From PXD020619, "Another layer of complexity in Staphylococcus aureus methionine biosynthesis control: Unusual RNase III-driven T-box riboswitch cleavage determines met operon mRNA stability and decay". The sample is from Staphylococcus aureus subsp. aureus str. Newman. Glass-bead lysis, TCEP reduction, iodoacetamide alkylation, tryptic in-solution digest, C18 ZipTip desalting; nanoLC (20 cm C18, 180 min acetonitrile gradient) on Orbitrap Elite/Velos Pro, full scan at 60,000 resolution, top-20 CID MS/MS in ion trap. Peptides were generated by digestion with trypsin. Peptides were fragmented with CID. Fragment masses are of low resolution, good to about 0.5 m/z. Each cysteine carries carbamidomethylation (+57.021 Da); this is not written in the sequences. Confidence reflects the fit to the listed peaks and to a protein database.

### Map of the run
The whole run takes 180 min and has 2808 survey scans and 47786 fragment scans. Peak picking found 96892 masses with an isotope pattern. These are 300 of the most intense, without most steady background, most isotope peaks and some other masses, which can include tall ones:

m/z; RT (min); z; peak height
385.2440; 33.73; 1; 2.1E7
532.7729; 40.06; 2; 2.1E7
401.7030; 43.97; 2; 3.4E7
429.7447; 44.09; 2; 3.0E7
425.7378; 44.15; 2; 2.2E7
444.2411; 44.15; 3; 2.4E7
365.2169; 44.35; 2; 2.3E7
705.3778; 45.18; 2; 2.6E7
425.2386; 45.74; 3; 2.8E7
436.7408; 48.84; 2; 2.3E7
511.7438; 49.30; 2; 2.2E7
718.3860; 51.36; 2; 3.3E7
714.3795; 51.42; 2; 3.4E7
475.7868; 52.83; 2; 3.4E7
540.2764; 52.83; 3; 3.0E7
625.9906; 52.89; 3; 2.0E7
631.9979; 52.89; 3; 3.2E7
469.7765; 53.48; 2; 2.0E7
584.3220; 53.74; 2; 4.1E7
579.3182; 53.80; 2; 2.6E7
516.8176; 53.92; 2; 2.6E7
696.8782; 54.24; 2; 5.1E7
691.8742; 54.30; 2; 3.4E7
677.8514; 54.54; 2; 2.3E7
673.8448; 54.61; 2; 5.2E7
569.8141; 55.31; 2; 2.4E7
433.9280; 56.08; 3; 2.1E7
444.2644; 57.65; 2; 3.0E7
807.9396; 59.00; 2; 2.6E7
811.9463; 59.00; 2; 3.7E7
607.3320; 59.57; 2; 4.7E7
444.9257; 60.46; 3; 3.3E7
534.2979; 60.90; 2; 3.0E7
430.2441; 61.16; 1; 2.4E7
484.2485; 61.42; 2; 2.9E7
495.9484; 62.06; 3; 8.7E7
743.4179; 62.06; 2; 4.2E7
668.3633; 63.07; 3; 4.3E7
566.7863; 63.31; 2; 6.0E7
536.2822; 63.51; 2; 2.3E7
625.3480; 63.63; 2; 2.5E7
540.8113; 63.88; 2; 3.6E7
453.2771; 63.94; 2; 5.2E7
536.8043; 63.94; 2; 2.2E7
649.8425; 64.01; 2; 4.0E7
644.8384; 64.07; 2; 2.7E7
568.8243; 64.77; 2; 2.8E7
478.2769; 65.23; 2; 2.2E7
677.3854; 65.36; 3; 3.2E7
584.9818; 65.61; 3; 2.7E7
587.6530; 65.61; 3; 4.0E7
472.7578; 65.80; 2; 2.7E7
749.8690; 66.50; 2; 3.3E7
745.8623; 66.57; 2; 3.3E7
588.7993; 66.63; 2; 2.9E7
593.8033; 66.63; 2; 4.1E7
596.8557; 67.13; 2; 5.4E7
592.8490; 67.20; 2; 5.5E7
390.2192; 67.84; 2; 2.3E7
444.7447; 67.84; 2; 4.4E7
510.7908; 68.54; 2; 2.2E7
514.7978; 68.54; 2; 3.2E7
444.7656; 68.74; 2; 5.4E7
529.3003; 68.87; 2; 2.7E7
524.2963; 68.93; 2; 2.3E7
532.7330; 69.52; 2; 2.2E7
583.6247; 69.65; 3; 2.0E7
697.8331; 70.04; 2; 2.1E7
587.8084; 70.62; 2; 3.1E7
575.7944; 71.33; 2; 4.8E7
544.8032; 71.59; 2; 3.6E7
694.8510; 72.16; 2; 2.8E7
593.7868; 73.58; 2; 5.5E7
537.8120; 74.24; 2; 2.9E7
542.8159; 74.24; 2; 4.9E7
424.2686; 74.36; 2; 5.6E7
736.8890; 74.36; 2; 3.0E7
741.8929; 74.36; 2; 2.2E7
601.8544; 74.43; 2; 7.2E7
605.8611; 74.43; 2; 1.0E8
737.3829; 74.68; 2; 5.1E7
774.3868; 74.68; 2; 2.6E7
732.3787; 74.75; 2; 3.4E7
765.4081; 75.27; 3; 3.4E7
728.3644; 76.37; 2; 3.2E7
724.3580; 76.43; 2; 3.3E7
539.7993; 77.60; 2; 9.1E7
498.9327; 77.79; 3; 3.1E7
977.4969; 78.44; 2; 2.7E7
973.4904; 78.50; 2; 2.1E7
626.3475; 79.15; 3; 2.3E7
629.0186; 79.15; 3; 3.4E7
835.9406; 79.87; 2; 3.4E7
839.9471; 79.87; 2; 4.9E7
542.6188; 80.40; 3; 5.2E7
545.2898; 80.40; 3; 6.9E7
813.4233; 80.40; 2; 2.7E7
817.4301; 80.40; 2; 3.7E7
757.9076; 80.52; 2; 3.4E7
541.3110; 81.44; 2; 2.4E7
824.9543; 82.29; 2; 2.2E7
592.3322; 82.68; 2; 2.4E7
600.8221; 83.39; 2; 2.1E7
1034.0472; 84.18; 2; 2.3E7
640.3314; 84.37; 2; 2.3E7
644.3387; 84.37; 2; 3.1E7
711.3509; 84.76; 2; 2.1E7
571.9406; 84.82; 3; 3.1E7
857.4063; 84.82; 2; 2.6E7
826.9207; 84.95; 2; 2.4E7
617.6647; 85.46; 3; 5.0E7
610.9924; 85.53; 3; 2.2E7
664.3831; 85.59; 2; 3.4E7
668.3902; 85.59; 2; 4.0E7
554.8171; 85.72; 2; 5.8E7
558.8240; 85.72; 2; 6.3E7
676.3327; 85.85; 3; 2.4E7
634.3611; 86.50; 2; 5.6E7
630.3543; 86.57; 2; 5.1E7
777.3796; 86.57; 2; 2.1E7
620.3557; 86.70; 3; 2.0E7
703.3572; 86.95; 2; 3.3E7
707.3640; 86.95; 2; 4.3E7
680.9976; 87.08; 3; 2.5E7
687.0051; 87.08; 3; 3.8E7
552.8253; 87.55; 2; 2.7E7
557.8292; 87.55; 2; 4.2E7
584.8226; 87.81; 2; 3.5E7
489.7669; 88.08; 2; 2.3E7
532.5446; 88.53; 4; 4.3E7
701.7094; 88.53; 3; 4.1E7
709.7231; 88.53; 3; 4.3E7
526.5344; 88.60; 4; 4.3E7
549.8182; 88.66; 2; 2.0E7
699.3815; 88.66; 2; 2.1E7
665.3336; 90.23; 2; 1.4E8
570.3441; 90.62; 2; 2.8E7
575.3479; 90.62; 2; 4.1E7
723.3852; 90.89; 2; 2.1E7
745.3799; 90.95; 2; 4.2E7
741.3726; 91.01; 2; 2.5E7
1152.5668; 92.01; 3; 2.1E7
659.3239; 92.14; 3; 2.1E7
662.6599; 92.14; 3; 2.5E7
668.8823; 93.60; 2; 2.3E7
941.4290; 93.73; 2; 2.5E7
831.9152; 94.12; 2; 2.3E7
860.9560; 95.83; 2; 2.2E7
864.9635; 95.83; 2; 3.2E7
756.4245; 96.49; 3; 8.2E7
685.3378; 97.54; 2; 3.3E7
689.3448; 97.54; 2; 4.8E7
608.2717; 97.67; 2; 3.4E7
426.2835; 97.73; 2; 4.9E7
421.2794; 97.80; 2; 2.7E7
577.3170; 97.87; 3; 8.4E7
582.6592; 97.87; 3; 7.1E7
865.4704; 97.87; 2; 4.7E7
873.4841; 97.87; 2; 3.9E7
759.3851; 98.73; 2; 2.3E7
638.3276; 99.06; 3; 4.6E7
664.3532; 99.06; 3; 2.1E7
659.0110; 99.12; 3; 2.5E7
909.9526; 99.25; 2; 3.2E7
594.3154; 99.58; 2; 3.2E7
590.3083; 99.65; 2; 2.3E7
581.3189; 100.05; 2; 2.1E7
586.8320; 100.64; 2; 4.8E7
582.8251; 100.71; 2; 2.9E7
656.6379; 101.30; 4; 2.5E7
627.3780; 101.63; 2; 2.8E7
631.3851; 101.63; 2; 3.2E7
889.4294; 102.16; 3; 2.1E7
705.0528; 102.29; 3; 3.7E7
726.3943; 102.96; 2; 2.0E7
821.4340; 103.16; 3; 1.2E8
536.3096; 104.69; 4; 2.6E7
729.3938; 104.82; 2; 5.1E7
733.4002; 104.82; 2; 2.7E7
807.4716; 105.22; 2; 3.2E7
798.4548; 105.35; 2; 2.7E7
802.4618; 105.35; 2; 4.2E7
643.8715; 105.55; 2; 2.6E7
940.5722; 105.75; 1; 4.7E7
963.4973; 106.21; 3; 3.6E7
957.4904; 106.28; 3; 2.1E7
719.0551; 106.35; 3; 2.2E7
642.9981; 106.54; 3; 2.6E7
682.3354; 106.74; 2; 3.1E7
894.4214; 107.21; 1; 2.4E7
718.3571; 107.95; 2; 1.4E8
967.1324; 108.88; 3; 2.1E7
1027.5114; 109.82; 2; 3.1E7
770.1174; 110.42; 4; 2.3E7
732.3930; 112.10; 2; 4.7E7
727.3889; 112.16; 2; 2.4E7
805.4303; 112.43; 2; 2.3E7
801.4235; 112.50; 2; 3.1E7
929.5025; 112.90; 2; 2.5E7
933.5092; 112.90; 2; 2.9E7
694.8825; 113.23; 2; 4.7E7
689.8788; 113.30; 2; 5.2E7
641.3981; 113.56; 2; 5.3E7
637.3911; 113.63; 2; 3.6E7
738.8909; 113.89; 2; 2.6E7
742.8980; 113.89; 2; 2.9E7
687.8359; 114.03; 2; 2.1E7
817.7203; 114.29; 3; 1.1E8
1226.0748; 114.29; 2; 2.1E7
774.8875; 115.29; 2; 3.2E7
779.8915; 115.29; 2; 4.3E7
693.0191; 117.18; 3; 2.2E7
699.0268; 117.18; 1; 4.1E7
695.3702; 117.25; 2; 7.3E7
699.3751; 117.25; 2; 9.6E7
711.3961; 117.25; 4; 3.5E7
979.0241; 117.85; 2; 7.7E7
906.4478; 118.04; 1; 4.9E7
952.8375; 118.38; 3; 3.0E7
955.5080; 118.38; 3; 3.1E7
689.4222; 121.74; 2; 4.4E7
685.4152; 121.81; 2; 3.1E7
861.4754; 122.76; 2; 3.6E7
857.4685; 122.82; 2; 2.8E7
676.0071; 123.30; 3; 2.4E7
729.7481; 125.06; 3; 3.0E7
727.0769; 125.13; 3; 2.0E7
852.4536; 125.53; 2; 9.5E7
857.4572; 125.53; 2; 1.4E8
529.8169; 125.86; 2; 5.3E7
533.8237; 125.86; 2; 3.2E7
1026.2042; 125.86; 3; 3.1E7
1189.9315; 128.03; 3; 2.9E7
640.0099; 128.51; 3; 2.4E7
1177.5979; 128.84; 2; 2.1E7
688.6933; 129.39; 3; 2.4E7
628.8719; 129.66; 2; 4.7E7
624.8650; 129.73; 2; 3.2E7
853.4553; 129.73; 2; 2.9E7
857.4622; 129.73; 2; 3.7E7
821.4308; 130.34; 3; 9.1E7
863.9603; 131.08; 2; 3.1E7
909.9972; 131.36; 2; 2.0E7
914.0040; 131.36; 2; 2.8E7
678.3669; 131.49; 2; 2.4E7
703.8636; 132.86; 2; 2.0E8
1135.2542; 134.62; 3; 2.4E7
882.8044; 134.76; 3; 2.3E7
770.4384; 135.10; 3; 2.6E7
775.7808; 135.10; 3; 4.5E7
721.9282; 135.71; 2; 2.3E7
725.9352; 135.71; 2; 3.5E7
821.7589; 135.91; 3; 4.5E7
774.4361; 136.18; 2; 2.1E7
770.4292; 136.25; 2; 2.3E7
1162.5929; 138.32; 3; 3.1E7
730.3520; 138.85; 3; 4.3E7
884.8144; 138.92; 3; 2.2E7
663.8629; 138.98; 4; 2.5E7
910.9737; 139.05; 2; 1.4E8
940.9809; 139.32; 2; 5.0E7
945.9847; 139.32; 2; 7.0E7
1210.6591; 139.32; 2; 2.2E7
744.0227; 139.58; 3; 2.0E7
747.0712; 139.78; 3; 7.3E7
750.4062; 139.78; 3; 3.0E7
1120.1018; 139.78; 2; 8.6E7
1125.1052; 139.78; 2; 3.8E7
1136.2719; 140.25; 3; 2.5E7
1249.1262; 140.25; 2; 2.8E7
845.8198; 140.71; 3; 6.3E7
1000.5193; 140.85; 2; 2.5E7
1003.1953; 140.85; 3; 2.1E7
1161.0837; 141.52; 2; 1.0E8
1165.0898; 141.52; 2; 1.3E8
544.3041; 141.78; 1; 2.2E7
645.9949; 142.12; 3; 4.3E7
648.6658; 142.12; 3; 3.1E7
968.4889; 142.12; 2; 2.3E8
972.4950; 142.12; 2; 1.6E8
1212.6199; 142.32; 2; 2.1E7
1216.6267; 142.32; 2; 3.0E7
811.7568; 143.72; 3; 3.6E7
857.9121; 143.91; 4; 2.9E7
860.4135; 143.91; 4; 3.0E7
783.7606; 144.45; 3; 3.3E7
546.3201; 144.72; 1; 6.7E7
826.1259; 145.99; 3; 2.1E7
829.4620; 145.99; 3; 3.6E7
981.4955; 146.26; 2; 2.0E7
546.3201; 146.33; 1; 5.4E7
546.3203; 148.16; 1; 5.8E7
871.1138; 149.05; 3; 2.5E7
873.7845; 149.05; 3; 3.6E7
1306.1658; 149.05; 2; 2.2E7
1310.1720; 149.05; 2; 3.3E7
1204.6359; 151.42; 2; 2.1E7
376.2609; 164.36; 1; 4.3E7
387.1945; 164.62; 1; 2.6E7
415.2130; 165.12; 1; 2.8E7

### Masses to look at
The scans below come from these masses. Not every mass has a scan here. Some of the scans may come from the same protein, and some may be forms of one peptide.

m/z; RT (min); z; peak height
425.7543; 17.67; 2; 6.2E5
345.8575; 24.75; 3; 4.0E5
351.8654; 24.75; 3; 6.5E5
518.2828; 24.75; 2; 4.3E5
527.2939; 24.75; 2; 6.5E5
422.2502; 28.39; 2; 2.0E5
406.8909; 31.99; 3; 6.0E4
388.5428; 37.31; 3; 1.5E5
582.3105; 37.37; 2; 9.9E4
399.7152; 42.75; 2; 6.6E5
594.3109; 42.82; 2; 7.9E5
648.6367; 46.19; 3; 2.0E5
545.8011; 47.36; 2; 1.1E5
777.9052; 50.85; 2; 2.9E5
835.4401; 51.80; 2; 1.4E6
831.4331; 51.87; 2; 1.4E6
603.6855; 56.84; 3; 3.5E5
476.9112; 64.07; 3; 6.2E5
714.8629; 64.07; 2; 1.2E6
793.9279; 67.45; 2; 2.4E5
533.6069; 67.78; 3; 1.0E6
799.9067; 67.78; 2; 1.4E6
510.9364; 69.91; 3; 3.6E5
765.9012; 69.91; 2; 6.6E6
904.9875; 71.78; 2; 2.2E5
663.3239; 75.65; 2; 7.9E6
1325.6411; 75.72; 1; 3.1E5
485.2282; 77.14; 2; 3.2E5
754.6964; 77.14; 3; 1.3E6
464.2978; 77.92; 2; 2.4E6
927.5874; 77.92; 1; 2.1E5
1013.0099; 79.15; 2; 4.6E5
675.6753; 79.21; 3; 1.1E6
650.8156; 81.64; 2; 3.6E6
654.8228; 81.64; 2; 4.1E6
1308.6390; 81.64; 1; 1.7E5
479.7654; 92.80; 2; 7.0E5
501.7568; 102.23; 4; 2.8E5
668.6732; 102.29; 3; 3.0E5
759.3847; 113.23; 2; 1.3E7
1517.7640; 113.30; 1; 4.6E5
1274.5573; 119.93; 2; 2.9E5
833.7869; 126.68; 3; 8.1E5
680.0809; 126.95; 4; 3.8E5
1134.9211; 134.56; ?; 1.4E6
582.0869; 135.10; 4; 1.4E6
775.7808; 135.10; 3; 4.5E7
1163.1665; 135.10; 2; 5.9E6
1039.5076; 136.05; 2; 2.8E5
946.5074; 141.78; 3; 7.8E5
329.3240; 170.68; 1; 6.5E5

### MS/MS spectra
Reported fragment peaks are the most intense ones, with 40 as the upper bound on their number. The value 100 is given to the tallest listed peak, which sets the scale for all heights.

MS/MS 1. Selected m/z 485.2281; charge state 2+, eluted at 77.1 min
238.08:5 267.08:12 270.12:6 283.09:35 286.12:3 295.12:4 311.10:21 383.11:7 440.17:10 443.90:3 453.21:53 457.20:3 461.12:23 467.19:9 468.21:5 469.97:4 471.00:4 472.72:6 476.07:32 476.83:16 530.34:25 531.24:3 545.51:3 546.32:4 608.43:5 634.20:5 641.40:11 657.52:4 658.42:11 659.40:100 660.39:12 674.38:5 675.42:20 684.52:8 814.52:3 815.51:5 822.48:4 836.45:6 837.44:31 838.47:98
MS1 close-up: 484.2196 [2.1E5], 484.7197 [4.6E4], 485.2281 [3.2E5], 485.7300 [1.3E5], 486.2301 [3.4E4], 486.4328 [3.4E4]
What each peak is:
y2: 270.12
y3: 383.11
y4: 530.34
y5: 659.40
y6: 822.48
b2: 311.10
b3: 440.17
y5-H2O: 641.40
a2: 283.09
precursor-H2O^2+: 476.07
y4 13C: 531.24
y5 13C: 660.39
Top hit: M(ox)YEFLDK(+8), 0.99
Protein: Large ribosomal subunit protein uL5 (rplE, A6QJ80)

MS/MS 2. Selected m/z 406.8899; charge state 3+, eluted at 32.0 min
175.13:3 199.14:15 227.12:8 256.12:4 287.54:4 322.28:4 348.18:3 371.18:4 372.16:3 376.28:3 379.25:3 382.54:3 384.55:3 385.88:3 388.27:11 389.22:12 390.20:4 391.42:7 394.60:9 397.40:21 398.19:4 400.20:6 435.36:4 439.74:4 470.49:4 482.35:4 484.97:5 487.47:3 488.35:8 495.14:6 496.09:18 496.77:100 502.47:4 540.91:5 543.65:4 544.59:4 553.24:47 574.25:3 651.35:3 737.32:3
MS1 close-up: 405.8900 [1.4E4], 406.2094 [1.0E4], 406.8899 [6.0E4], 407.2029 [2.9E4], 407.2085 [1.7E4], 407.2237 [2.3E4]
What each peak is:
y2: 256.12
y5: 651.35
y7^2+: 439.74
y8^2+: 496.77
y9^2+: 553.24
b2: 227.12
b8^2+: 482.35
a2: 199.14
Top hit: LLNNIHEETK(+8), 0.99
Protein: Putative ABC transporter ATP-binding protein SAV2684 (SAV2684, Q99QV7)

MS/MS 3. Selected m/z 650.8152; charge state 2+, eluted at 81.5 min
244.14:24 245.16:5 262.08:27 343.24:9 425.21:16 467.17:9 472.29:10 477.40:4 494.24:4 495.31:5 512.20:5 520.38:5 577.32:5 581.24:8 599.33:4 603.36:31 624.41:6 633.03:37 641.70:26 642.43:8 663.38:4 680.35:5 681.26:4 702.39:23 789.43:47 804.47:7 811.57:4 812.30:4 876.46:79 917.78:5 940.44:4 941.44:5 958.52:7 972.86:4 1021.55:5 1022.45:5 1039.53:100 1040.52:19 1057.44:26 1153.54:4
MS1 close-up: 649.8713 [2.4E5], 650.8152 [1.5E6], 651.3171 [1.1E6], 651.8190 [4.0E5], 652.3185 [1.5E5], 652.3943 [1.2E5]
What each peak is:
y3: 343.24
y4: 472.29
y5: 603.36
y6: 702.39
y7: 789.43
y8: 876.46
y9: 1039.53
y9^2+: 520.38
y10: 1153.54
y10^2+: 577.32
b2: 262.08
b3: 425.21
b4: 512.20
b5: 599.33
b8: 958.52
b9: 1057.44
y9-H2O: 1021.55
y9-NH3: 1022.45
b4-H2O: 494.24
b4-NH3: 495.31
b5-H2O: 581.24
b6-H2O: 680.35
b7-NH3: 812.30
b8-H2O: 940.44
b8-NH3: 941.44
y2 or b2-H2O: 244.14
precursor-H2O^2+: 641.70
y9 13C: 1040.52
Top hit: FNYSSVMEVPK, 0.99
Protein: Large ribosomal subunit protein uL5 (rplE, A6QJ80)

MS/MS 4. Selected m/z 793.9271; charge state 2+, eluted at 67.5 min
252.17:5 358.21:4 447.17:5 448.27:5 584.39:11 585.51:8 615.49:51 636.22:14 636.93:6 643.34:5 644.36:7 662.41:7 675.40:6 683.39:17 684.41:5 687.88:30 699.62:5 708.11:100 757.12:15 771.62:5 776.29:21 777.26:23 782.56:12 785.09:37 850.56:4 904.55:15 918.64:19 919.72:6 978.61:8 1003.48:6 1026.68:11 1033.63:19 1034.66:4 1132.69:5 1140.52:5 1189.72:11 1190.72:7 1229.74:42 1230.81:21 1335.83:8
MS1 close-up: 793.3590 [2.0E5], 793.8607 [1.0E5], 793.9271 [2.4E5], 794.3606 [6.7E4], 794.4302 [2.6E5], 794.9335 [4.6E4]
What each peak is:
y6: 683.39
y9: 1026.68
y10: 1189.72
y12^2+: 687.88
b6: 662.41
b7: 776.29
b8: 904.55
b6-H2O: 644.36
precursor-H2O^2+: 785.09
y6 13C: 684.41
y10 13C: 1190.72
Top hit: VNALYTNQNIITSK(+8), 0.20; else VNAIYTNQNIITSK(+8), 0.20
Mass alone cannot separate the I and L versions.
Protein: Uncharacterized protein (NWMN_1250, A0A0H3KG93), if the peptide is right

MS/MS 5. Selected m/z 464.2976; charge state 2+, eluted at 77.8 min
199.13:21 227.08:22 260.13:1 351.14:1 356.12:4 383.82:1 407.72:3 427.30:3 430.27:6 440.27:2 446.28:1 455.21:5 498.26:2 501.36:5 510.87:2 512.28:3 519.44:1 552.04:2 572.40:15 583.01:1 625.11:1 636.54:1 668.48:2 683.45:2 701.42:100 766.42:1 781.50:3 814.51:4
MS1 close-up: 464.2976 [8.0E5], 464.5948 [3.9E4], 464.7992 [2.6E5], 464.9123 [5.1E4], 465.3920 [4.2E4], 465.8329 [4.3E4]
What each peak is:
y4: 430.27
y5: 501.36
y6: 572.40
y7: 701.42
y8: 814.51
y8^2+: 407.72
b2: 227.08
b4: 427.30
b5: 498.26
b8: 781.50
a2: 199.13
precursor-H2O^2+: 455.21
Top hit: LLEAAGLIK, 0.99
Protein: Lipoprotein (NWMN_0428, A0A0H3K722)

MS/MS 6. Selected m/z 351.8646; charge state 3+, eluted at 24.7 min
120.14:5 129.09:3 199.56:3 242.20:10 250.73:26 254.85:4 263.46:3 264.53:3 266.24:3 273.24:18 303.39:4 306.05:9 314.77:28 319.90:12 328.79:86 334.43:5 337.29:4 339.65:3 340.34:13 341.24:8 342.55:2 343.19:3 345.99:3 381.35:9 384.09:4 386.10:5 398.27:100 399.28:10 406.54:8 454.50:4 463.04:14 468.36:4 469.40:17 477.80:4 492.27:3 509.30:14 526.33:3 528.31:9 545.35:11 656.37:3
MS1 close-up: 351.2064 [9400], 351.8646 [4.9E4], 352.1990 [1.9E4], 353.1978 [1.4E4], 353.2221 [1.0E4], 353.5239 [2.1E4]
What each peak is:
y2: 242.20
y3: 341.24
y4: 398.27
y4^2+: 199.56
y5: 526.33
y6^2+: 337.29
y8^2+: 477.80
b2: 266.24
b3: 381.35
b4: 528.31
b5: 656.37
b5^2+: 328.79
b7^2+: 406.54
y5-NH3: 509.30
b5-H2O^2+: 319.90
Imm-F: 120.14
y4 13C: 399.28
Top hit: VR(+10)DFQGVSK(+8), 0.99
Protein: Large ribosomal subunit protein uL5 (rplE, A6QJ80)

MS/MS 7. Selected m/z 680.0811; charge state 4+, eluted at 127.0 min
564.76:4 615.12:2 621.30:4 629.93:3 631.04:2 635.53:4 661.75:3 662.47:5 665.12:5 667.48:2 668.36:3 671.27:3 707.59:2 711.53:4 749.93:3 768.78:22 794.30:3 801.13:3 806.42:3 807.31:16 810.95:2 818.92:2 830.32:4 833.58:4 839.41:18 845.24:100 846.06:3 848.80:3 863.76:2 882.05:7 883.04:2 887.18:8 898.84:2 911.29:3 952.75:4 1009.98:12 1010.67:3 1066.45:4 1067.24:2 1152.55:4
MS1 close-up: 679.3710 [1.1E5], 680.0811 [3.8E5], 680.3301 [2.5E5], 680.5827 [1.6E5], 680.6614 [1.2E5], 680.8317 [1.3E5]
What each peak is:
y14^2+: 887.18
y16^2+: 1009.98
y19^2+: 1152.55
y19^3+: 768.78
y20^3+: 807.31
y21-H2O^3+ or y21-NH3^3+: 839.41
b15^2+ or y21^3+: 845.24
Top hit: ALNDGDIDMNAFQHFAFLDQYK(+8)K(+8), 0.99
Protein: Lipoprotein (NWMN_0428, A0A0H3K722)

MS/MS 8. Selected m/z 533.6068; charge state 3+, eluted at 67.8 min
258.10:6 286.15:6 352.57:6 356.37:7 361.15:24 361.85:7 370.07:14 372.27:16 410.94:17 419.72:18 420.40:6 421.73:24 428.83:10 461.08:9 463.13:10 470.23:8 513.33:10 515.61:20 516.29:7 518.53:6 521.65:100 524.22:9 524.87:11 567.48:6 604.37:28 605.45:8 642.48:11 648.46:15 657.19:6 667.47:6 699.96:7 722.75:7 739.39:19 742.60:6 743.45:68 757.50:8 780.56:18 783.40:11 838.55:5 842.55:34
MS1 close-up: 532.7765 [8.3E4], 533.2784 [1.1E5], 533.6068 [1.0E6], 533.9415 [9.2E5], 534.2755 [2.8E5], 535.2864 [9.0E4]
What each peak is:
y2: 286.15
y4: 513.33
y5: 642.48
y6: 743.45
y6^2+: 372.27
y7: 842.55
y7^2+: 421.73
y11^2+: 667.47
b6: 757.50
b7^2+: 428.83
b6-H2O: 739.39
b7-H2O: 838.55
b11-H2O^2+: 648.46
Top hit: EK(+8)FNTEVTENLMK(+8), 0.99
Protein: Large ribosomal subunit protein uL5 (rplE, A6QJ80)

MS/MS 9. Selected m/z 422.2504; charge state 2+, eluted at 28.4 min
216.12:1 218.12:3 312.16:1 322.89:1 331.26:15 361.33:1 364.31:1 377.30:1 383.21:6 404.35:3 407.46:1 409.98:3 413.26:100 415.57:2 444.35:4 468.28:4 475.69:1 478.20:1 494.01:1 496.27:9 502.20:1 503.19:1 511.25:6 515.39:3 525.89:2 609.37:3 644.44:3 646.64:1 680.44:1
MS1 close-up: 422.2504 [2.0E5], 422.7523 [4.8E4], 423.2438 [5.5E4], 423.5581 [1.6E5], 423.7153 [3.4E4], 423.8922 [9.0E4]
What each peak is:
y2: 218.12
y3: 331.26
y4: 444.35
y5: 515.39
y6: 644.44
b4-NH3: 383.21
b5-NH3: 496.27
b6-NH3: 609.37
precursor-H2O^2+: 413.26
Top hit: QAEAIIAK, 0.99
Protein: Uncharacterized protein (NWMN_1102, A0A0H3KFX5)

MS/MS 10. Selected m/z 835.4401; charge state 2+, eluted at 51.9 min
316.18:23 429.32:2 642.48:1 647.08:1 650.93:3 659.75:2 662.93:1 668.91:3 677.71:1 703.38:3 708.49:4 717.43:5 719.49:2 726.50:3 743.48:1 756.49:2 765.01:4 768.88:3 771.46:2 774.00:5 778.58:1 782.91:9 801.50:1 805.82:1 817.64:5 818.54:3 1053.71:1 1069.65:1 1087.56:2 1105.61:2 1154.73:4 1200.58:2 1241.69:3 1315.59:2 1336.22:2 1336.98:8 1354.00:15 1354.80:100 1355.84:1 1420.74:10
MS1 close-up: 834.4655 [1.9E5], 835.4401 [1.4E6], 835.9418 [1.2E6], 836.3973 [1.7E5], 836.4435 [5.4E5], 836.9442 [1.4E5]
What each peak is:
y3: 316.18
y4: 429.32
y14: 1420.74
b11: 1154.73
b12: 1241.69
b13: 1354.80
b14^2+: 726.50
b15^2+: 782.91
y11-NH3: 1105.61
b13-H2O^2+: 668.91
b14-H2O^2+: 717.43
b15-H2O^2+: 774.00
b13 13C: 1355.84
Top hit: IK(+8)PSNETTSSTSIPIS, 0.99
Protein: Small heat shock protein (M1K003_0928, A0A2X3WAT2)

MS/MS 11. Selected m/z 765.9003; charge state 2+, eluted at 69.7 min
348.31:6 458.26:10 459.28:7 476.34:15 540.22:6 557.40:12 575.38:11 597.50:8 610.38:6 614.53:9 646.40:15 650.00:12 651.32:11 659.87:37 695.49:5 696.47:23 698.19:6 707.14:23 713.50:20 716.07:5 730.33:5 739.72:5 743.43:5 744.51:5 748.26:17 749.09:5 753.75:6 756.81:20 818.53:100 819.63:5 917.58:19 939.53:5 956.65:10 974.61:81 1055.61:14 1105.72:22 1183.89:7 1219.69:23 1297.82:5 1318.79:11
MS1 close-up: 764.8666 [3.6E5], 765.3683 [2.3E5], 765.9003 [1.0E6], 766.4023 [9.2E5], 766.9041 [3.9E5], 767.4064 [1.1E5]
What each peak is:
y3: 348.31
y4: 476.34
y5: 575.38
y6: 646.40
y8: 818.53
y9: 917.58
y10: 974.61
y11: 1105.72
y12: 1219.69
y12^2+: 610.38
y13: 1318.79
y13^2+: 659.87
b5: 557.40
b6: 614.53
b7: 713.50
b10: 956.65
b11: 1055.61
b12: 1183.89
b13: 1297.82
y4-H2O: 458.26
y7-H2O: 743.43
y7-NH3: 744.51
b6-NH3: 597.50
b7-H2O: 695.49
b7-NH3: 696.47
b10-NH3: 939.53
precursor-H2O^2+: 756.81
y8 13C: 819.63
Top hit: IVVNMGVGDAVQNSK, 0.99
Protein: Large ribosomal subunit protein uL5 (rplE, A6QJ80)

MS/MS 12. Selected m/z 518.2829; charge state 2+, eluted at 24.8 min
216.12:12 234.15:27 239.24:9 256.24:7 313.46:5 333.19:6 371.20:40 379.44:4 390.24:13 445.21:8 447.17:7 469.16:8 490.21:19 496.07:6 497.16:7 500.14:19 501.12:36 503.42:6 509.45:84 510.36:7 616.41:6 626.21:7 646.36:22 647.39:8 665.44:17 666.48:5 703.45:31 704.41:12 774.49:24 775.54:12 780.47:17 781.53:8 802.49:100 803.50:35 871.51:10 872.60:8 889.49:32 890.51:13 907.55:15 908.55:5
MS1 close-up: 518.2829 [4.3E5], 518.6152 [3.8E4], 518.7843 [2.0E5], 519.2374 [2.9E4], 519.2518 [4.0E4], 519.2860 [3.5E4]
What each peak is:
y2: 234.15
y4: 390.24
y6: 665.44
y7: 780.47
b2: 256.24
b3: 371.20
b5: 646.36
b6: 703.45
b7: 802.49
b8: 889.49
y2-H2O: 216.12
b2-NH3: 239.24
b8-H2O: 871.51
a7: 774.49
precursor-H2O^2+: 509.45
y6 13C: 666.48
b6 13C: 704.41
y7 13C: 781.53
b7 13C: 803.50
b8 13C: 890.51
Top hit: VRDFQGVSK, 0.99
Protein: Large ribosomal subunit protein uL5 (rplE, A6QJ80)

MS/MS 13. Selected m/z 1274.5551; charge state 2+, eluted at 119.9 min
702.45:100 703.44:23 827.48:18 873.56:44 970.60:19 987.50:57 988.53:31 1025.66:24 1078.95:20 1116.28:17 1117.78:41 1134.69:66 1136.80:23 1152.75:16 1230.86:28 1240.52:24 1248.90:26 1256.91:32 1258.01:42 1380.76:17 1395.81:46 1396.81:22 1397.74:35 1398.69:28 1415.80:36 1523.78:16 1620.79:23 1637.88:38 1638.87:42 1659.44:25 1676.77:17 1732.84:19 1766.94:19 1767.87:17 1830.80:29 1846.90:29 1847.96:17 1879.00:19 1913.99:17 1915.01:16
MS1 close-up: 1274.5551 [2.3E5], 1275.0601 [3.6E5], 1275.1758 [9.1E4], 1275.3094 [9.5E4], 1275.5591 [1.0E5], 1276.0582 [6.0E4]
What each peak is:
y6: 702.45
y8: 873.56
y9: 987.50
y10: 1134.69
y12: 1395.81
y13: 1523.78
y14: 1637.88
y15: 1766.94
y16: 1913.99
y18^2+: 1078.95
b8: 1025.66
b14: 1732.84
b15: 1846.90
y9-NH3: 970.60
y14-NH3: 1620.79
y6 13C: 703.44
y9 13C: 988.53
y12 13C: 1396.81
y14 13C: 1638.87
y15 13C: 1767.87
b15 13C: 1847.96
y16 13C: 1915.01
Top hit: MNFNQFENQNFFNGNPSDTFK(+8), 0.99
Protein: Small heat shock protein (M1K003_0928, A0A2X3WAT2)

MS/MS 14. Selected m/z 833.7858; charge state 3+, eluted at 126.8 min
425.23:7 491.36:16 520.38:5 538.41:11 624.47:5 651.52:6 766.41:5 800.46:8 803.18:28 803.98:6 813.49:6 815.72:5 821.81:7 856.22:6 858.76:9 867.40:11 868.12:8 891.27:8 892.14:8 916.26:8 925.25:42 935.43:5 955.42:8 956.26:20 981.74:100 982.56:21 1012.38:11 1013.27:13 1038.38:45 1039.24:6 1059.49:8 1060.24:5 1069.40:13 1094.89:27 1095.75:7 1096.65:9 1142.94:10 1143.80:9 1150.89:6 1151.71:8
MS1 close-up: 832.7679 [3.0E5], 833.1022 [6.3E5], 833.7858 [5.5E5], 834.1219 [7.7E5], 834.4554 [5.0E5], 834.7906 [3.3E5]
What each peak is:
y7: 813.49
y9^2+: 491.36
y10: 1096.65
y15^2+: 803.18
y17^2+: 925.25
y19^2+: 1038.38
y20^2+: 1094.89
b4: 425.23
b5: 538.41
b6: 651.52
b7: 766.41
y16-H2O^2+: 858.76
b5-H2O: 520.38
y16^2+ or y8-NH3: 867.40
y9 or y18^2+: 981.74
Top hit: TPILILDEPLANLDPATGHETLR, 0.90
Protein: Putative ABC transporter ATP-binding protein SAV2684 (SAV2684, Q99QV7)

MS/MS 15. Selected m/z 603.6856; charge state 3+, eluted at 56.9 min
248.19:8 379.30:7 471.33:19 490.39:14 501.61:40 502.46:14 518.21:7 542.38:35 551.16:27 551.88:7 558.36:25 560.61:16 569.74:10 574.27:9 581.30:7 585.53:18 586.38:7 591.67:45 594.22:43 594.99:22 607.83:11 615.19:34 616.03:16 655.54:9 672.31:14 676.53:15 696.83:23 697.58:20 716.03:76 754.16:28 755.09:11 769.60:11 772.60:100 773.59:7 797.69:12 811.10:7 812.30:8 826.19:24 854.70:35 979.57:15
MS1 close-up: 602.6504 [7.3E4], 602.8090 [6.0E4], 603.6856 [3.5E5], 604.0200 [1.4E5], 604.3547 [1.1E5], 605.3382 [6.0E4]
What each peak is:
y4: 471.33
y5: 542.38
y6: 655.54
y9: 979.57
y9^2+: 490.39
y10^2+: 558.36
y11^2+: 607.83
y12^2+: 672.31
y13^2+: 716.03
y14^2+: 772.60
b3: 379.30
b2-H2O: 248.19
b6-H2O: 676.53
b14^2+ or y7: 769.60
Top hit: EK(+8)LSEVK(+8)PLNIAQASR(+10), 0.99
Protein: tRNA uridine 5-carboxymethylaminomethyl modification enzyme MnmG (mnmG, A6QKK1)

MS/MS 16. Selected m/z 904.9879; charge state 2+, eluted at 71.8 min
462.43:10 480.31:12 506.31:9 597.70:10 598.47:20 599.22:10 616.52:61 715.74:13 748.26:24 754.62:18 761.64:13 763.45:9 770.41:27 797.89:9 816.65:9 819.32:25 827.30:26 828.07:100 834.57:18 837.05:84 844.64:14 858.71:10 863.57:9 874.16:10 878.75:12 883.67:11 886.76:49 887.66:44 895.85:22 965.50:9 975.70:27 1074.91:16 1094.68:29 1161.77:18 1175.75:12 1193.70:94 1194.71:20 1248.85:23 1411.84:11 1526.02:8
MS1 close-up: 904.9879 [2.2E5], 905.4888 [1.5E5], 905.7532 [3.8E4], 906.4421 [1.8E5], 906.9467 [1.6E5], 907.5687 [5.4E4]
What each peak is:
y5: 616.52
y6: 715.74
y7: 844.64
y8: 975.70
y10: 1161.77
y11: 1248.85
y12: 1411.84
y13: 1526.02
y13^2+: 763.45
y14^2+: 837.05
b7: 834.57
b8: 965.50
b9: 1094.68
b10: 1193.70
y5-H2O: 598.47
y13-H2O^2+: 754.62
b10-H2O: 1175.75
b14^2+ or y14-H2O^2+: 828.07
b10 13C: 1194.71
Top hit: K(+8)FNYSSVMEVPK(+8)IDK(+8), 0.99
Protein: Large ribosomal subunit protein uL5 (rplE, A6QJ80)

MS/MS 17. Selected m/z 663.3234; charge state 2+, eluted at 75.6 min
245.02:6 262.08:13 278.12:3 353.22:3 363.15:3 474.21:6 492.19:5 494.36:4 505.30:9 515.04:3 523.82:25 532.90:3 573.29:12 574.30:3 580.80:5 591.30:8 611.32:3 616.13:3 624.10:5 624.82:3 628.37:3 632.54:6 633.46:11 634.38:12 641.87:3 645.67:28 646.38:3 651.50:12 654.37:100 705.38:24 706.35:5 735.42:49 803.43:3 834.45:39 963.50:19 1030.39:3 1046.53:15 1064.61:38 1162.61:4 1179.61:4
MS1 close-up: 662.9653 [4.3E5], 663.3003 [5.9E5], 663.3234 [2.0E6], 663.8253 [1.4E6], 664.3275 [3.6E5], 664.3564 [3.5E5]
What each peak is:
y2: 278.12
y4: 505.30
y5: 634.38
y6: 735.42
y7: 834.45
y8: 963.50
y9: 1064.61
y9^2+: 532.90
b2: 262.08
b3: 363.15
b4: 492.19
b5: 591.30
b10: 1179.61
y9-H2O: 1046.53
y9-H2O^2+: 523.82
y10-H2O^2+: 580.80
b2-NH3: 245.02
b4-H2O: 474.21
b5-H2O: 573.29
b7-H2O: 803.43
b9-H2O: 1030.39
b10-NH3: 1162.61
precursor-H2O^2+: 654.37
Top hit: FNTEVTENLMK, 0.99
Protein: Large ribosomal subunit protein uL5 (rplE, A6QJ80)

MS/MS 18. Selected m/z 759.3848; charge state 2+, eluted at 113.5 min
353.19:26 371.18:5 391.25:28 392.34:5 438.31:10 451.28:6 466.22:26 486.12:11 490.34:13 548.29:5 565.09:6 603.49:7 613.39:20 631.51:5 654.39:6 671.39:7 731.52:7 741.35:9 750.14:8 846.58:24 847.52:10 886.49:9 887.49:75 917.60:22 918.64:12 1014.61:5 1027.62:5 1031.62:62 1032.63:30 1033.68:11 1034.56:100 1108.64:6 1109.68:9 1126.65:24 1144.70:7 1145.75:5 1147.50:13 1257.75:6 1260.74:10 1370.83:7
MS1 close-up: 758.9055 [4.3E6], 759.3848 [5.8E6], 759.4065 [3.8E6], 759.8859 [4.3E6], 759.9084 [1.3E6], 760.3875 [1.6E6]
What each peak is:
y4: 548.29
y7: 887.49
y8: 1034.56
y9: 1147.50
y10: 1260.74
b3: 371.18
b5: 631.51
y11-H2O: 1370.83
b3-H2O: 353.19
b4-H2O: 466.22
b5-H2O: 613.39
a5: 603.49
Top hit: EQLIFPEIDYDK(+8), 0.90
Protein: Large ribosomal subunit protein uL5 (rplE, A6QJ80)

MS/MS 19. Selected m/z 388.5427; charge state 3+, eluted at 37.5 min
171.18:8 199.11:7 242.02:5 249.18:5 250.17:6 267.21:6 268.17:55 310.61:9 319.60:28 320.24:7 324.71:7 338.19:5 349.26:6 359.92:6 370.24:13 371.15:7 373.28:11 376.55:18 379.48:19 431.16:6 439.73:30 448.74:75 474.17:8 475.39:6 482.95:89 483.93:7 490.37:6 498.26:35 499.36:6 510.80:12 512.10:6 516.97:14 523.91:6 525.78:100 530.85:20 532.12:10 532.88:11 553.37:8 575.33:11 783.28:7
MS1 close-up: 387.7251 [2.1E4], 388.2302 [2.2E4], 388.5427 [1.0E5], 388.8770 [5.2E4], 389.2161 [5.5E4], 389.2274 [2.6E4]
What each peak is:
y2: 268.17
y4: 498.26
y9^2+: 525.78
b3: 338.19
b5: 553.37
b8^2+: 448.74
y9-H2O^2+: 516.97
b3-H2O: 320.24
b6-H2O^2+: 324.71
b8-H2O^2+: 439.73
y4 13C: 499.36
Top hit: LSHQSIDDLK(+8), 0.98
Protein: Cysteine--tRNA ligase (cysS, A6QEI2)

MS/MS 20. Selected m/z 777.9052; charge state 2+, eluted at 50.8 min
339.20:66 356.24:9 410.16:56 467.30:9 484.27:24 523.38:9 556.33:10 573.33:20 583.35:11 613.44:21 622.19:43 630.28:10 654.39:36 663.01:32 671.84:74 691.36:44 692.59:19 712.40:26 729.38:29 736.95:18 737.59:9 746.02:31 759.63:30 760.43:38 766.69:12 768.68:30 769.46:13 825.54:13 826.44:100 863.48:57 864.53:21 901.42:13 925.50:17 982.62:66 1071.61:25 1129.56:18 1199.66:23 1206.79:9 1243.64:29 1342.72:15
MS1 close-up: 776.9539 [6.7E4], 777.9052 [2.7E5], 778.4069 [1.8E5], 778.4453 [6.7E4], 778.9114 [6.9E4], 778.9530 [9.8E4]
Compared with scan 11, the neutral mass is about 24.01 Da heavier. Moved by the same mass, divided by the ion's charge: that scan's y11 to 1129.56, y12 to 1243.64, y12^2+ to 622.19, y13 to 1342.72, y13^2+ to 671.84.
What each peak is:
y3: 356.24
y4: 484.27
y5: 583.35
y6: 654.39
y8: 826.44
y9: 925.50
y10: 982.62
y11: 1129.56
y12: 1243.64
y12^2+: 622.19
y13: 1342.72
y13^2+: 671.84
b5: 573.33
b6: 630.28
b7: 729.38
b9: 901.42
b11: 1071.61
b12: 1199.66
y3-NH3: 339.20
y4-NH3: 467.30
y13-H2O^2+: 663.01
b5-NH3: 556.33
b7-NH3: 712.40
b6-NH3 or y12-H2O^2+: 613.44
Top hit: IVVNM(ox)GVGDAVQNSK(+8), 0.99
Protein: Large ribosomal subunit protein uL5 (rplE, A6QJ80)

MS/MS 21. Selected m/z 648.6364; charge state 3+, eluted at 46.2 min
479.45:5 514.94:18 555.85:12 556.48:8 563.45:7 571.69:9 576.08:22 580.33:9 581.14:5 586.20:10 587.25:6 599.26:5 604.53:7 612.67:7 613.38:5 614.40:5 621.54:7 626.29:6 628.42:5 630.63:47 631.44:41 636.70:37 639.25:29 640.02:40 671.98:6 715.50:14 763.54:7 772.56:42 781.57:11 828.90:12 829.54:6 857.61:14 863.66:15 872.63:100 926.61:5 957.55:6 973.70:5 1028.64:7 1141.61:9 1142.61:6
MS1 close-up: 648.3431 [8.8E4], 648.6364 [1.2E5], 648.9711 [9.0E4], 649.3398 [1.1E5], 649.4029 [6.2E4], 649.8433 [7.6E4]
What each peak is:
y10^2+: 621.54
y11^2+: 671.98
y12^2+: 715.50
y13^2+: 772.56
y14^2+: 828.90
y15^2+: 872.63
b11^2+: 630.63
y15-H2O^2+: 863.66
Top hit: AESINSTYEHQTSYVSK, 0.90
Protein: Anthranilate/para-aminobenzoate synthase component I (pabB, A0A0H3K7H3)

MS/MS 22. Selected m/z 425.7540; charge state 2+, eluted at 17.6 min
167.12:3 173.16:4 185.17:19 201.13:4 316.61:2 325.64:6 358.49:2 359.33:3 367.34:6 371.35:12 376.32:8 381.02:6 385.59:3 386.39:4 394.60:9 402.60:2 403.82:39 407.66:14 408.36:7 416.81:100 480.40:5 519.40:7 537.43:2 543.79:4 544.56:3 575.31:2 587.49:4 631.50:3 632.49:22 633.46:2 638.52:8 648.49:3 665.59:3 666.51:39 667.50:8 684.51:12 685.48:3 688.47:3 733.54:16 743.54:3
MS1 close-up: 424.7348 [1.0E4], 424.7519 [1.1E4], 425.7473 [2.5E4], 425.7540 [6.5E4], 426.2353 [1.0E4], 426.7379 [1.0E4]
What each peak is:
y1: 185.17
y3: 371.35
y6^2+: 376.32
b2: 201.13
b4: 480.40
b6: 666.51
y1-H2O: 167.12
y5-H2O: 632.49
y6-H2O: 733.54
b6-H2O: 648.49
a2: 173.16
a6: 638.52
precursor-H2O^2+: 416.81
b6 13C: 667.50
Top hit: VTLR(+10)GER(+10), 0.99
Protein: Large ribosomal subunit protein uL5 (rplE, A6QJ80)

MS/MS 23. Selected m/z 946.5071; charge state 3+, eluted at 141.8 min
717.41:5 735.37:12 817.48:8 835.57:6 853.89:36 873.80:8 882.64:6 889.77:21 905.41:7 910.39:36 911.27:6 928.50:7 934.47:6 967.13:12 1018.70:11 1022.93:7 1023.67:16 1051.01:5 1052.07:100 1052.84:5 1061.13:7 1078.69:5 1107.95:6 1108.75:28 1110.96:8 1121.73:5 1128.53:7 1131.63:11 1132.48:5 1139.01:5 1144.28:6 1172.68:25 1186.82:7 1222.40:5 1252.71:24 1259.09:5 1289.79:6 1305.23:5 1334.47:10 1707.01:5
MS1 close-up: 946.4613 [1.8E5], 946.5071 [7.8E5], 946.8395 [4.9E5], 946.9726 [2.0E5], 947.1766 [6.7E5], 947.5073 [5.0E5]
What each peak is:
y7: 882.64
y14: 1707.01
y14^2+: 853.89
y15^2+: 910.39
y16^2+: 967.13
y17^2+: 1023.67
y18^2+: 1052.07
y20^2+: 1144.28
y21^2+: 1172.68
y22^2+: 1252.71
y22^3+: 835.57
y23^2+: 1334.47
y23^3+: 889.77
b7: 735.37
b9: 905.41
b10: 1018.70
b11: 1131.63
b22^2+: 1222.40
b7-H2O: 717.41
b20^2+ or y19^2+: 1108.75
b11 13C: 1132.48
Top hit: GIYCGAIGLLLPTEDDK(+8)MIFNIPIR(+10), 0.99
Protein: Anthranilate/para-aminobenzoate synthase component I (pabB, A0A0H3K7H3)

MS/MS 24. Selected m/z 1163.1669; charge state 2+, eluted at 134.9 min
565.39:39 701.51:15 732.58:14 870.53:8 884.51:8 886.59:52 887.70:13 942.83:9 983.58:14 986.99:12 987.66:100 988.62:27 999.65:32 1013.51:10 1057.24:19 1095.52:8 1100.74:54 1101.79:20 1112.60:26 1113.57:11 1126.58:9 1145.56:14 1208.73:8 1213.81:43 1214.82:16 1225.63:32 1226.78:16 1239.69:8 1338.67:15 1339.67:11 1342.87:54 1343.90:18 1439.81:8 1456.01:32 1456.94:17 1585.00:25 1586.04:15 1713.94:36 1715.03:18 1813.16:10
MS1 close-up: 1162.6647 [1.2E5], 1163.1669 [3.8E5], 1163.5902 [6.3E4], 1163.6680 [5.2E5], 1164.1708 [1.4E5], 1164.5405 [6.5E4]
What each peak is:
y5: 565.39
y6: 701.51
y8: 886.59
y9: 987.66
y10: 1100.74
y11: 1213.81
y12: 1342.87
y13: 1456.01
y14: 1585.00
y15: 1713.94
y16: 1813.16
y17^2+: 942.83
y18^2+: 999.65
y19^2+: 1057.24
b8: 870.53
b9: 983.58
b10: 1112.60
b11: 1225.63
b12: 1338.67
b13: 1439.81
b10-NH3: 1095.52
b11-NH3: 1208.73
y8 13C: 887.70
y9 13C: 988.62
y10 13C: 1101.79
b10 13C: 1113.57
y11 13C: 1214.82
b11 13C: 1226.78
b12 13C: 1339.67
y12 13C: 1343.90
y13 13C: 1456.94
y14 13C: 1586.04
y15 13C: 1715.03
Top hit: VLDNAVEELELITGQK(+8)PLVTK(+8), 0.99
Protein: Large ribosomal subunit protein uL5 (rplE, A6QJ80)

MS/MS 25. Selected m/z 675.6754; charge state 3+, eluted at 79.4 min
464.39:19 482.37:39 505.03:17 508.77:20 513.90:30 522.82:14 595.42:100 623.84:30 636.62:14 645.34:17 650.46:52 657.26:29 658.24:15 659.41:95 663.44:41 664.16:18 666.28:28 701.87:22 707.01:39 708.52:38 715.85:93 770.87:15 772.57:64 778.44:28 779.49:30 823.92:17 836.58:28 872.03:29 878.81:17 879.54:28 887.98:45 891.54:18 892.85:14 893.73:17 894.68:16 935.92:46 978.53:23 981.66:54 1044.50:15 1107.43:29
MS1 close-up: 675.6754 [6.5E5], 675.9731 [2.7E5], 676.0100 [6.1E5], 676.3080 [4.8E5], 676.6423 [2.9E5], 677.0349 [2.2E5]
What each peak is:
y4: 482.37
y5: 595.42
y6: 708.52
y7: 779.49
y9: 981.66
y15^2+: 823.92
y16^2+: 887.98
b9: 1044.50
b9^2+: 522.82
b11^2+: 623.84
b12^2+: 659.41
b13^2+: 715.85
b14^2+: 772.57
b15^2+: 836.58
b16^2+: 872.03
b17^2+: 935.92
b9-H2O^2+: 513.90
b12-H2O^2+: 650.46
b13-H2O^2+: 707.01
y4-H2O or b8-H2O^2+: 464.39
Top hit: SYQDVHQSVSDALIQAQK(+8), 0.99
Protein: Uncharacterized protein (NWMN_1102, A0A0H3KFX5)

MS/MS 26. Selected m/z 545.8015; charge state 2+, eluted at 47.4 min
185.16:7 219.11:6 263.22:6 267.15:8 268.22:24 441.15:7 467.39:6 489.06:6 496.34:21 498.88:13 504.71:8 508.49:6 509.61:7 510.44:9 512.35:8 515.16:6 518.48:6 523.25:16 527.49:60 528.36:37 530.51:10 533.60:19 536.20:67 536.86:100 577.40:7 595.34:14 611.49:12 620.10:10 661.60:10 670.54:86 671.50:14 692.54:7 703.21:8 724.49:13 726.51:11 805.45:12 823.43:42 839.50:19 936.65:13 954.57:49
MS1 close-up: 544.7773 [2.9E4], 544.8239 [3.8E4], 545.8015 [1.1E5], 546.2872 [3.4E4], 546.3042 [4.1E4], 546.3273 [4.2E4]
What each peak is:
y2: 268.22
y4: 496.34
y5: 611.49
y6: 724.49
y7: 839.50
y8: 954.57
b5: 595.34
b7: 823.43
b8: 936.65
b5-H2O: 577.40
b7-H2O: 805.45
precursor-H2O^2+: 536.86
Top hit: K(+8)DDIDVEIK(+8), 0.99
Protein: Lipoprotein (NWMN_0428, A0A0H3K722)

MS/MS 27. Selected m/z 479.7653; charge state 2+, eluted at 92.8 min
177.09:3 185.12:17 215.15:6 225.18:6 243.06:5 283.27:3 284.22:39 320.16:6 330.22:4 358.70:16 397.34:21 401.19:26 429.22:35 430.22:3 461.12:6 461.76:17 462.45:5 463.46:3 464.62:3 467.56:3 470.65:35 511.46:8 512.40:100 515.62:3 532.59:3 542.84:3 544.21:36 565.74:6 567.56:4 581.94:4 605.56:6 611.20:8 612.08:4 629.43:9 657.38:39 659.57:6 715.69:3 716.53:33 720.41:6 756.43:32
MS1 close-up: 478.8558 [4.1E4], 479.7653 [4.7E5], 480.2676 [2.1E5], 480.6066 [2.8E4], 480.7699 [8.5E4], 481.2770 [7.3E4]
What each peak is:
y1: 185.12
y2: 284.22
y3: 397.34
y4: 512.40
y5: 659.57
y5^2+: 330.22
y6: 716.53
y6^2+: 358.70
b2: 243.06
b2-H2O: 225.18
b4-H2O: 429.22
b5-H2O: 544.21
b6-H2O: 657.38
b7-H2O: 756.43
a2: 215.15
precursor-H2O^2+: 470.65
b4-H2O 13C: 430.22
Top hit: ELGFDIVR(+10), 0.99
Protein: tRNA uridine 5-carboxymethylaminomethyl modification enzyme MnmG (mnmG, A6QKK1)

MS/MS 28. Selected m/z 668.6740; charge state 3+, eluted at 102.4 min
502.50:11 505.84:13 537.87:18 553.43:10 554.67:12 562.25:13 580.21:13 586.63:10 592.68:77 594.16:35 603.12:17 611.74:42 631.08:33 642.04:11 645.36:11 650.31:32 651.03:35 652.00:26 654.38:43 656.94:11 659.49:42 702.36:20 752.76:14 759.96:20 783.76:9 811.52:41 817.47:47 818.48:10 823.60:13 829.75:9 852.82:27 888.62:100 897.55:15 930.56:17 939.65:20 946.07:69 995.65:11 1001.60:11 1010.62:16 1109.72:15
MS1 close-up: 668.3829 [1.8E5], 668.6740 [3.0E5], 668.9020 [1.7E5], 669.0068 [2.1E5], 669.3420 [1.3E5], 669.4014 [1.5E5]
What each peak is:
y5: 702.36
y6: 817.47
y7: 930.56
y8: 1001.60
y12^2+: 759.96
y14^2+: 852.82
y15^2+: 888.62
y15^3+: 592.68
y16^2+: 946.07
y16^3+: 631.08
b9^2+: 502.50
b10^2+: 537.87
b11^2+: 594.16
b15-H2O^2+: 823.60
y6 13C: 818.48
Top hit: IDAGEHK(+8)EDALDFTLWK(+8), 0.99
Protein: Cysteine--tRNA ligase (cysS, A6QEI2)

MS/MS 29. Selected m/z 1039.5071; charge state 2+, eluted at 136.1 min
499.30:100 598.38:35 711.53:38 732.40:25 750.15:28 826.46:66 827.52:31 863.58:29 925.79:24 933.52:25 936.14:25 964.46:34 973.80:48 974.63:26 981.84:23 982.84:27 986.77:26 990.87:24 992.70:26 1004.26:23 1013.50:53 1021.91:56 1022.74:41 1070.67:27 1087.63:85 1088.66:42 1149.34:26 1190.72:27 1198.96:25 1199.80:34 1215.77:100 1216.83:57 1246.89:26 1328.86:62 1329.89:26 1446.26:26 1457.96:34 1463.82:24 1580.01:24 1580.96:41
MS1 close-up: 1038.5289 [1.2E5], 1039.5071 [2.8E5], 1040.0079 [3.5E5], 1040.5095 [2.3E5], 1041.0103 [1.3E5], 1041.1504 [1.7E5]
What each peak is:
y4: 499.30
y5: 598.38
y6: 711.53
y7: 826.46
y8: 973.80
y9: 1087.63
y10: 1215.77
y11: 1328.86
y12: 1457.96
b7: 750.15
b8: 863.58
b14: 1580.01
y9-NH3: 1070.67
b7-H2O: 732.40
b13-NH3: 1463.82
y7 13C: 827.52
y9 13C: 1088.66
y10 13C: 1216.83
y11 13C: 1329.89
Top hit: SLADSFELQNFDLVNAER(+10), 0.50; else SLADSFELQNFDIVNAER(+10), 0.50
Mass alone cannot separate the I and L versions.
Protein: Uncharacterized protein (NWMN_1250, A0A0H3KG93)

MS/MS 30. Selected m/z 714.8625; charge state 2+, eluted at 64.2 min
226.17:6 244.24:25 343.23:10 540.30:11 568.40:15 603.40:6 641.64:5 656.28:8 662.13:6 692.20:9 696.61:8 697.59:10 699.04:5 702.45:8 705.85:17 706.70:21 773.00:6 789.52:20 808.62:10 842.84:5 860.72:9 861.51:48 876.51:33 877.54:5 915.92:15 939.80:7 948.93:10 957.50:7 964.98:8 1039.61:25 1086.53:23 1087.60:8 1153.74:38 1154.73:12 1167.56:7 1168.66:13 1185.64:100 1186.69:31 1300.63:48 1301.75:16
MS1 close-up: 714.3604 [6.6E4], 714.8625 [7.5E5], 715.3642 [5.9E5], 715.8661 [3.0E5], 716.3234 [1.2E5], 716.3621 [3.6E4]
Against scan 3, the neutral mass is about 128.09 Da heavier. The peaks in common include that scan's y3, y5, y6, y7, y8, y9 and y10. Shifted by that mass: that scan's b8 to 1086.53 (b9 here), b9 to 1185.64 (b10 here).
What each peak is:
y2: 244.24
y3: 343.23
y5: 603.40
y6: 702.45
y7: 789.52
y8: 876.51
y9: 1039.61
y10: 1153.74
y11: 1300.63
b8: 957.50
b9: 1086.53
b10: 1185.64
y2-H2O: 226.17
y10-H2O^2+: 568.40
b10-H2O: 1167.56
b10-NH3: 1168.66
precursor-H2O^2+: 705.85
precursor-NH3^2+: 706.70
y8 13C: 877.54
b9 13C: 1087.60
y10 13C: 1154.73
b10 13C: 1186.69
y11 13C: 1301.75
Top hit: KFNYSSVMEVPK, 0.99
Protein: Large ribosomal subunit protein uL5 (rplE, A6QJ80)

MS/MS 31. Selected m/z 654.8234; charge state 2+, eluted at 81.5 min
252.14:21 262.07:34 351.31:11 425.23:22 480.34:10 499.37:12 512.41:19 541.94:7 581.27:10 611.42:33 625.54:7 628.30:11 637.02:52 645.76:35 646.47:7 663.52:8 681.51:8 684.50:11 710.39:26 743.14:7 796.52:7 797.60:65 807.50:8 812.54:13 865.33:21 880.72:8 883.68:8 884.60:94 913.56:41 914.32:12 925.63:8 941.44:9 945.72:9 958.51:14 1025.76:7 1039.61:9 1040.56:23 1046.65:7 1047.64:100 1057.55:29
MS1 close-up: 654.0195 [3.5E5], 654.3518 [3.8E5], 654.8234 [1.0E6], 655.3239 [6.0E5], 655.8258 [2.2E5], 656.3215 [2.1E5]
Against scan 3, this peptide measures about 8.02 Da heavier. Shared peaks include scan 3's b2, b3, b4, b8 and b9. Shifted by that mass: that scan's y3 to 351.31, y4 to 480.34, y5 to 611.42, y6 to 710.39, y7 to 797.60.
What each peak is:
y2: 252.14
y3: 351.31
y4: 480.34
y5: 611.42
y6: 710.39
y7: 797.60
y8: 884.60
y9: 1047.64
b2: 262.07
b3: 425.23
b4: 512.41
b8: 958.51
b9: 1057.55
b5-H2O: 581.27
b6-NH3: 681.51
b8-NH3: 941.44
b9-H2O: 1039.61
b9-NH3: 1040.56
precursor-H2O^2+: 645.76
Top hit: FNYSSVMEVPK(+8), 0.99
Protein: Large ribosomal subunit protein uL5 (rplE, A6QJ80)

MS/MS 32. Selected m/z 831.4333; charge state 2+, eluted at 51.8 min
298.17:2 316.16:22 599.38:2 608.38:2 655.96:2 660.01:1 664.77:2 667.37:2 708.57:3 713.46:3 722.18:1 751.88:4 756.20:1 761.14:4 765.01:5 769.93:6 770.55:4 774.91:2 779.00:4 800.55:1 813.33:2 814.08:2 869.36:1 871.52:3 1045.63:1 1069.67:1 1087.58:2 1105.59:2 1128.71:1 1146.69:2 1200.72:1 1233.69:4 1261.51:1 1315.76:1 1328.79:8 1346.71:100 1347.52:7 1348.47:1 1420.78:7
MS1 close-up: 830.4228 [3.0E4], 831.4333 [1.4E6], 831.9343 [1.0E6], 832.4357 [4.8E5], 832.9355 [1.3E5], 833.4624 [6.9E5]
Relative to scan 10, this peptide measures about 8.01 Da lighter. Shared peaks include that scan's y3 and y14. Moved by the same mass, divided by the ion's charge: that scan's b11 to 1146.69, b12 to 1233.69, b13 to 1346.71, b15^2+ to 779.00.
What each peak is:
y3: 316.16
y14: 1420.78
y15^2+: 774.91
b7: 770.55
b8: 871.52
b10: 1045.63
b11: 1146.69
b12: 1233.69
b13: 1346.71
b15^2+: 779.00
y6-H2O: 599.38
b13-H2O: 1328.79
b13 13C: 1347.52
Top hit: IKPSNETTSSTSIPIS, 0.99
Protein: Small heat shock protein (M1K003_0928, A0A2X3WAT2)

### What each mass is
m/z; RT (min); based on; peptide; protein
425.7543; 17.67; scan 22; VTLR(+10)GER(+10); rplE
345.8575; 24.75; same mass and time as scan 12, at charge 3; VRDFQGVSK; rplE
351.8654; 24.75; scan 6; VR(+10)DFQGVSK(+8); rplE
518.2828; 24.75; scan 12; VRDFQGVSK; rplE
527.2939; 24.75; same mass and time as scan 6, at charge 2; VR(+10)DFQGVSK(+8); rplE
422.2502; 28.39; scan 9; QAEAIIAK; Uncharacterized protein (A0A0H3KFX5)
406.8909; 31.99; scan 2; LLNNIHEETK(+8); SAV2684
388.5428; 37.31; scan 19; LSHQSIDDLK(+8); cysS
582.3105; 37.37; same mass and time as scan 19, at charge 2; LSHQSIDDLK(+8); cysS
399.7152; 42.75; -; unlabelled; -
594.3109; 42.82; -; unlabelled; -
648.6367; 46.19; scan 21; AESINSTYEHQTSYVSK; pabB
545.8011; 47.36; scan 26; K(+8)DDIDVEIK(+8); Lipoprotein (A0A0H3K722)
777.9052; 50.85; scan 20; IVVNM(ox)GVGDAVQNSK(+8); rplE
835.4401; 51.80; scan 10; IK(+8)PSNETTSSTSIPIS; Small heat shock protein (A0A2X3WAT2)
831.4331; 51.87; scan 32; IKPSNETTSSTSIPIS; Small heat shock protein (A0A2X3WAT2)
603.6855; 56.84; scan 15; EK(+8)LSEVK(+8)PLNIAQASR(+10); mnmG
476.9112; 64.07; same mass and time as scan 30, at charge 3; KFNYSSVMEVPK; rplE
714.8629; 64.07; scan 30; KFNYSSVMEVPK; rplE
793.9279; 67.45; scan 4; VNALYTNQNIITSK(+8) (only a guess); Uncharacterized protein (A0A0H3KG93), if the peptide is right
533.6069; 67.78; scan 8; EK(+8)FNTEVTENLMK(+8); rplE
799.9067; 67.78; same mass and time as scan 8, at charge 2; EK(+8)FNTEVTENLMK(+8); rplE
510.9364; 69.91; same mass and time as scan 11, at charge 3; IVVNMGVGDAVQNSK; rplE
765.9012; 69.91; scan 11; IVVNMGVGDAVQNSK; rplE
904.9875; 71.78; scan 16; K(+8)FNYSSVMEVPK(+8)IDK(+8); rplE
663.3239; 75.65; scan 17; FNTEVTENLMK; rplE
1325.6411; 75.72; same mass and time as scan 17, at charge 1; FNTEVTENLMK; rplE
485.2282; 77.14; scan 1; M(ox)YEFLDK(+8); rplE
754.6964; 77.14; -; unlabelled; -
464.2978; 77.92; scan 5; LLEAAGLIK; Lipoprotein (A0A0H3K722)
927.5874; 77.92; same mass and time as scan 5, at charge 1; LLEAAGLIK; Lipoprotein (A0A0H3K722)
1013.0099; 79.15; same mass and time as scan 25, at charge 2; SYQDVHQSVSDALIQAQK(+8); Uncharacterized protein (A0A0H3KFX5)
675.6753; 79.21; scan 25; SYQDVHQSVSDALIQAQK(+8); Uncharacterized protein (A0A0H3KFX5)
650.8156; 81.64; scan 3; FNYSSVMEVPK; rplE
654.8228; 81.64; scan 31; FNYSSVMEVPK(+8); rplE
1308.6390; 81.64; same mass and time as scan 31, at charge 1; FNYSSVMEVPK(+8); rplE
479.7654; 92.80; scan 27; ELGFDIVR(+10); mnmG
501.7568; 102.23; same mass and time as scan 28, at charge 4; IDAGEHK(+8)EDALDFTLWK(+8); cysS
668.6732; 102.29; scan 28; IDAGEHK(+8)EDALDFTLWK(+8); cysS
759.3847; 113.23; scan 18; EQLIFPEIDYDK(+8); rplE
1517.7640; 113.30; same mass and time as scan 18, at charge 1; EQLIFPEIDYDK(+8); rplE
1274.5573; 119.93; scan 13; MNFNQFENQNFFNGNPSDTFK(+8); Small heat shock protein (A0A2X3WAT2)
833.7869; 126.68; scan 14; TPILILDEPLANLDPATGHETLR; SAV2684
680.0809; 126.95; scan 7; ALNDGDIDMNAFQHFAFLDQYK(+8)K(+8); Lipoprotein (A0A0H3K722)
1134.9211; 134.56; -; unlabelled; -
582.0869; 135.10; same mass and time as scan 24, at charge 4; VLDNAVEELELITGQK(+8)PLVTK(+8); rplE
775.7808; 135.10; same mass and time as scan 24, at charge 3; VLDNAVEELELITGQK(+8)PLVTK(+8); rplE
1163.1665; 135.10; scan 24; VLDNAVEELELITGQK(+8)PLVTK(+8); rplE
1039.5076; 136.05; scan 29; SLADSFELQNFDLVNAER(+10) (I or L uncertain); Uncharacterized protein (A0A0H3KG93)
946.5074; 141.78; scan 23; GIYCGAIGLLLPTEDDK(+8)MIFNIPIR(+10); pabB
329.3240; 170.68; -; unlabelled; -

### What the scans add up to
- Scans 1, 3, 6, 8, 11, 12, 16, 17, 18, 20, 22, 24, 30 and 31: 11 peptides of Large ribosomal subunit protein uL5 (rplE, A6QJ80). These scans cover residues 6-69, 89-102, 111-119 and 134-145 of its 179 residues.
- Scans 2 and 14: 2 peptides of Putative ABC transporter ATP-binding protein SAV2684 (SAV2684, Q99QV7). These scans cover residues 164-196 of its 570 residues.
- Scans 5, 7 and 26: 3 peptides of Lipoprotein (NWMN_0428, A0A0H3K722). These scans cover residues 47-55, 66-88 and 140-148 of its 280 residues.
- Scans 9 and 25: 2 peptides of Uncharacterized protein (NWMN_1102, A0A0H3KFX5). These scans cover residues 59-76 and 88-95 of its 205 residues.
- Scans 10, 13 and 32: 2 peptides of Small heat shock protein (M1K003_0928, A0A2X3WAT2). These scans cover residues 1-21 and 125-140 of its 140 residues.
- Scans 15 and 27: 2 peptides of tRNA uridine 5-carboxymethylaminomethyl modification enzyme MnmG (mnmG, A6QKK1). These scans cover residues 187-194 and 584-599 of its 625 residues.
- Scans 19 and 28: 2 peptides of Cysteine--tRNA ligase (cysS, A6QEI2). These scans cover residues 154-163 and 168-184 of its 466 residues.
- Scans 21 and 23: 2 peptides of Anthranilate/para-aminobenzoate synthase component I (pabB, A0A0H3K7H3). These scans cover residues 91-107 and 319-343 of its 383 residues.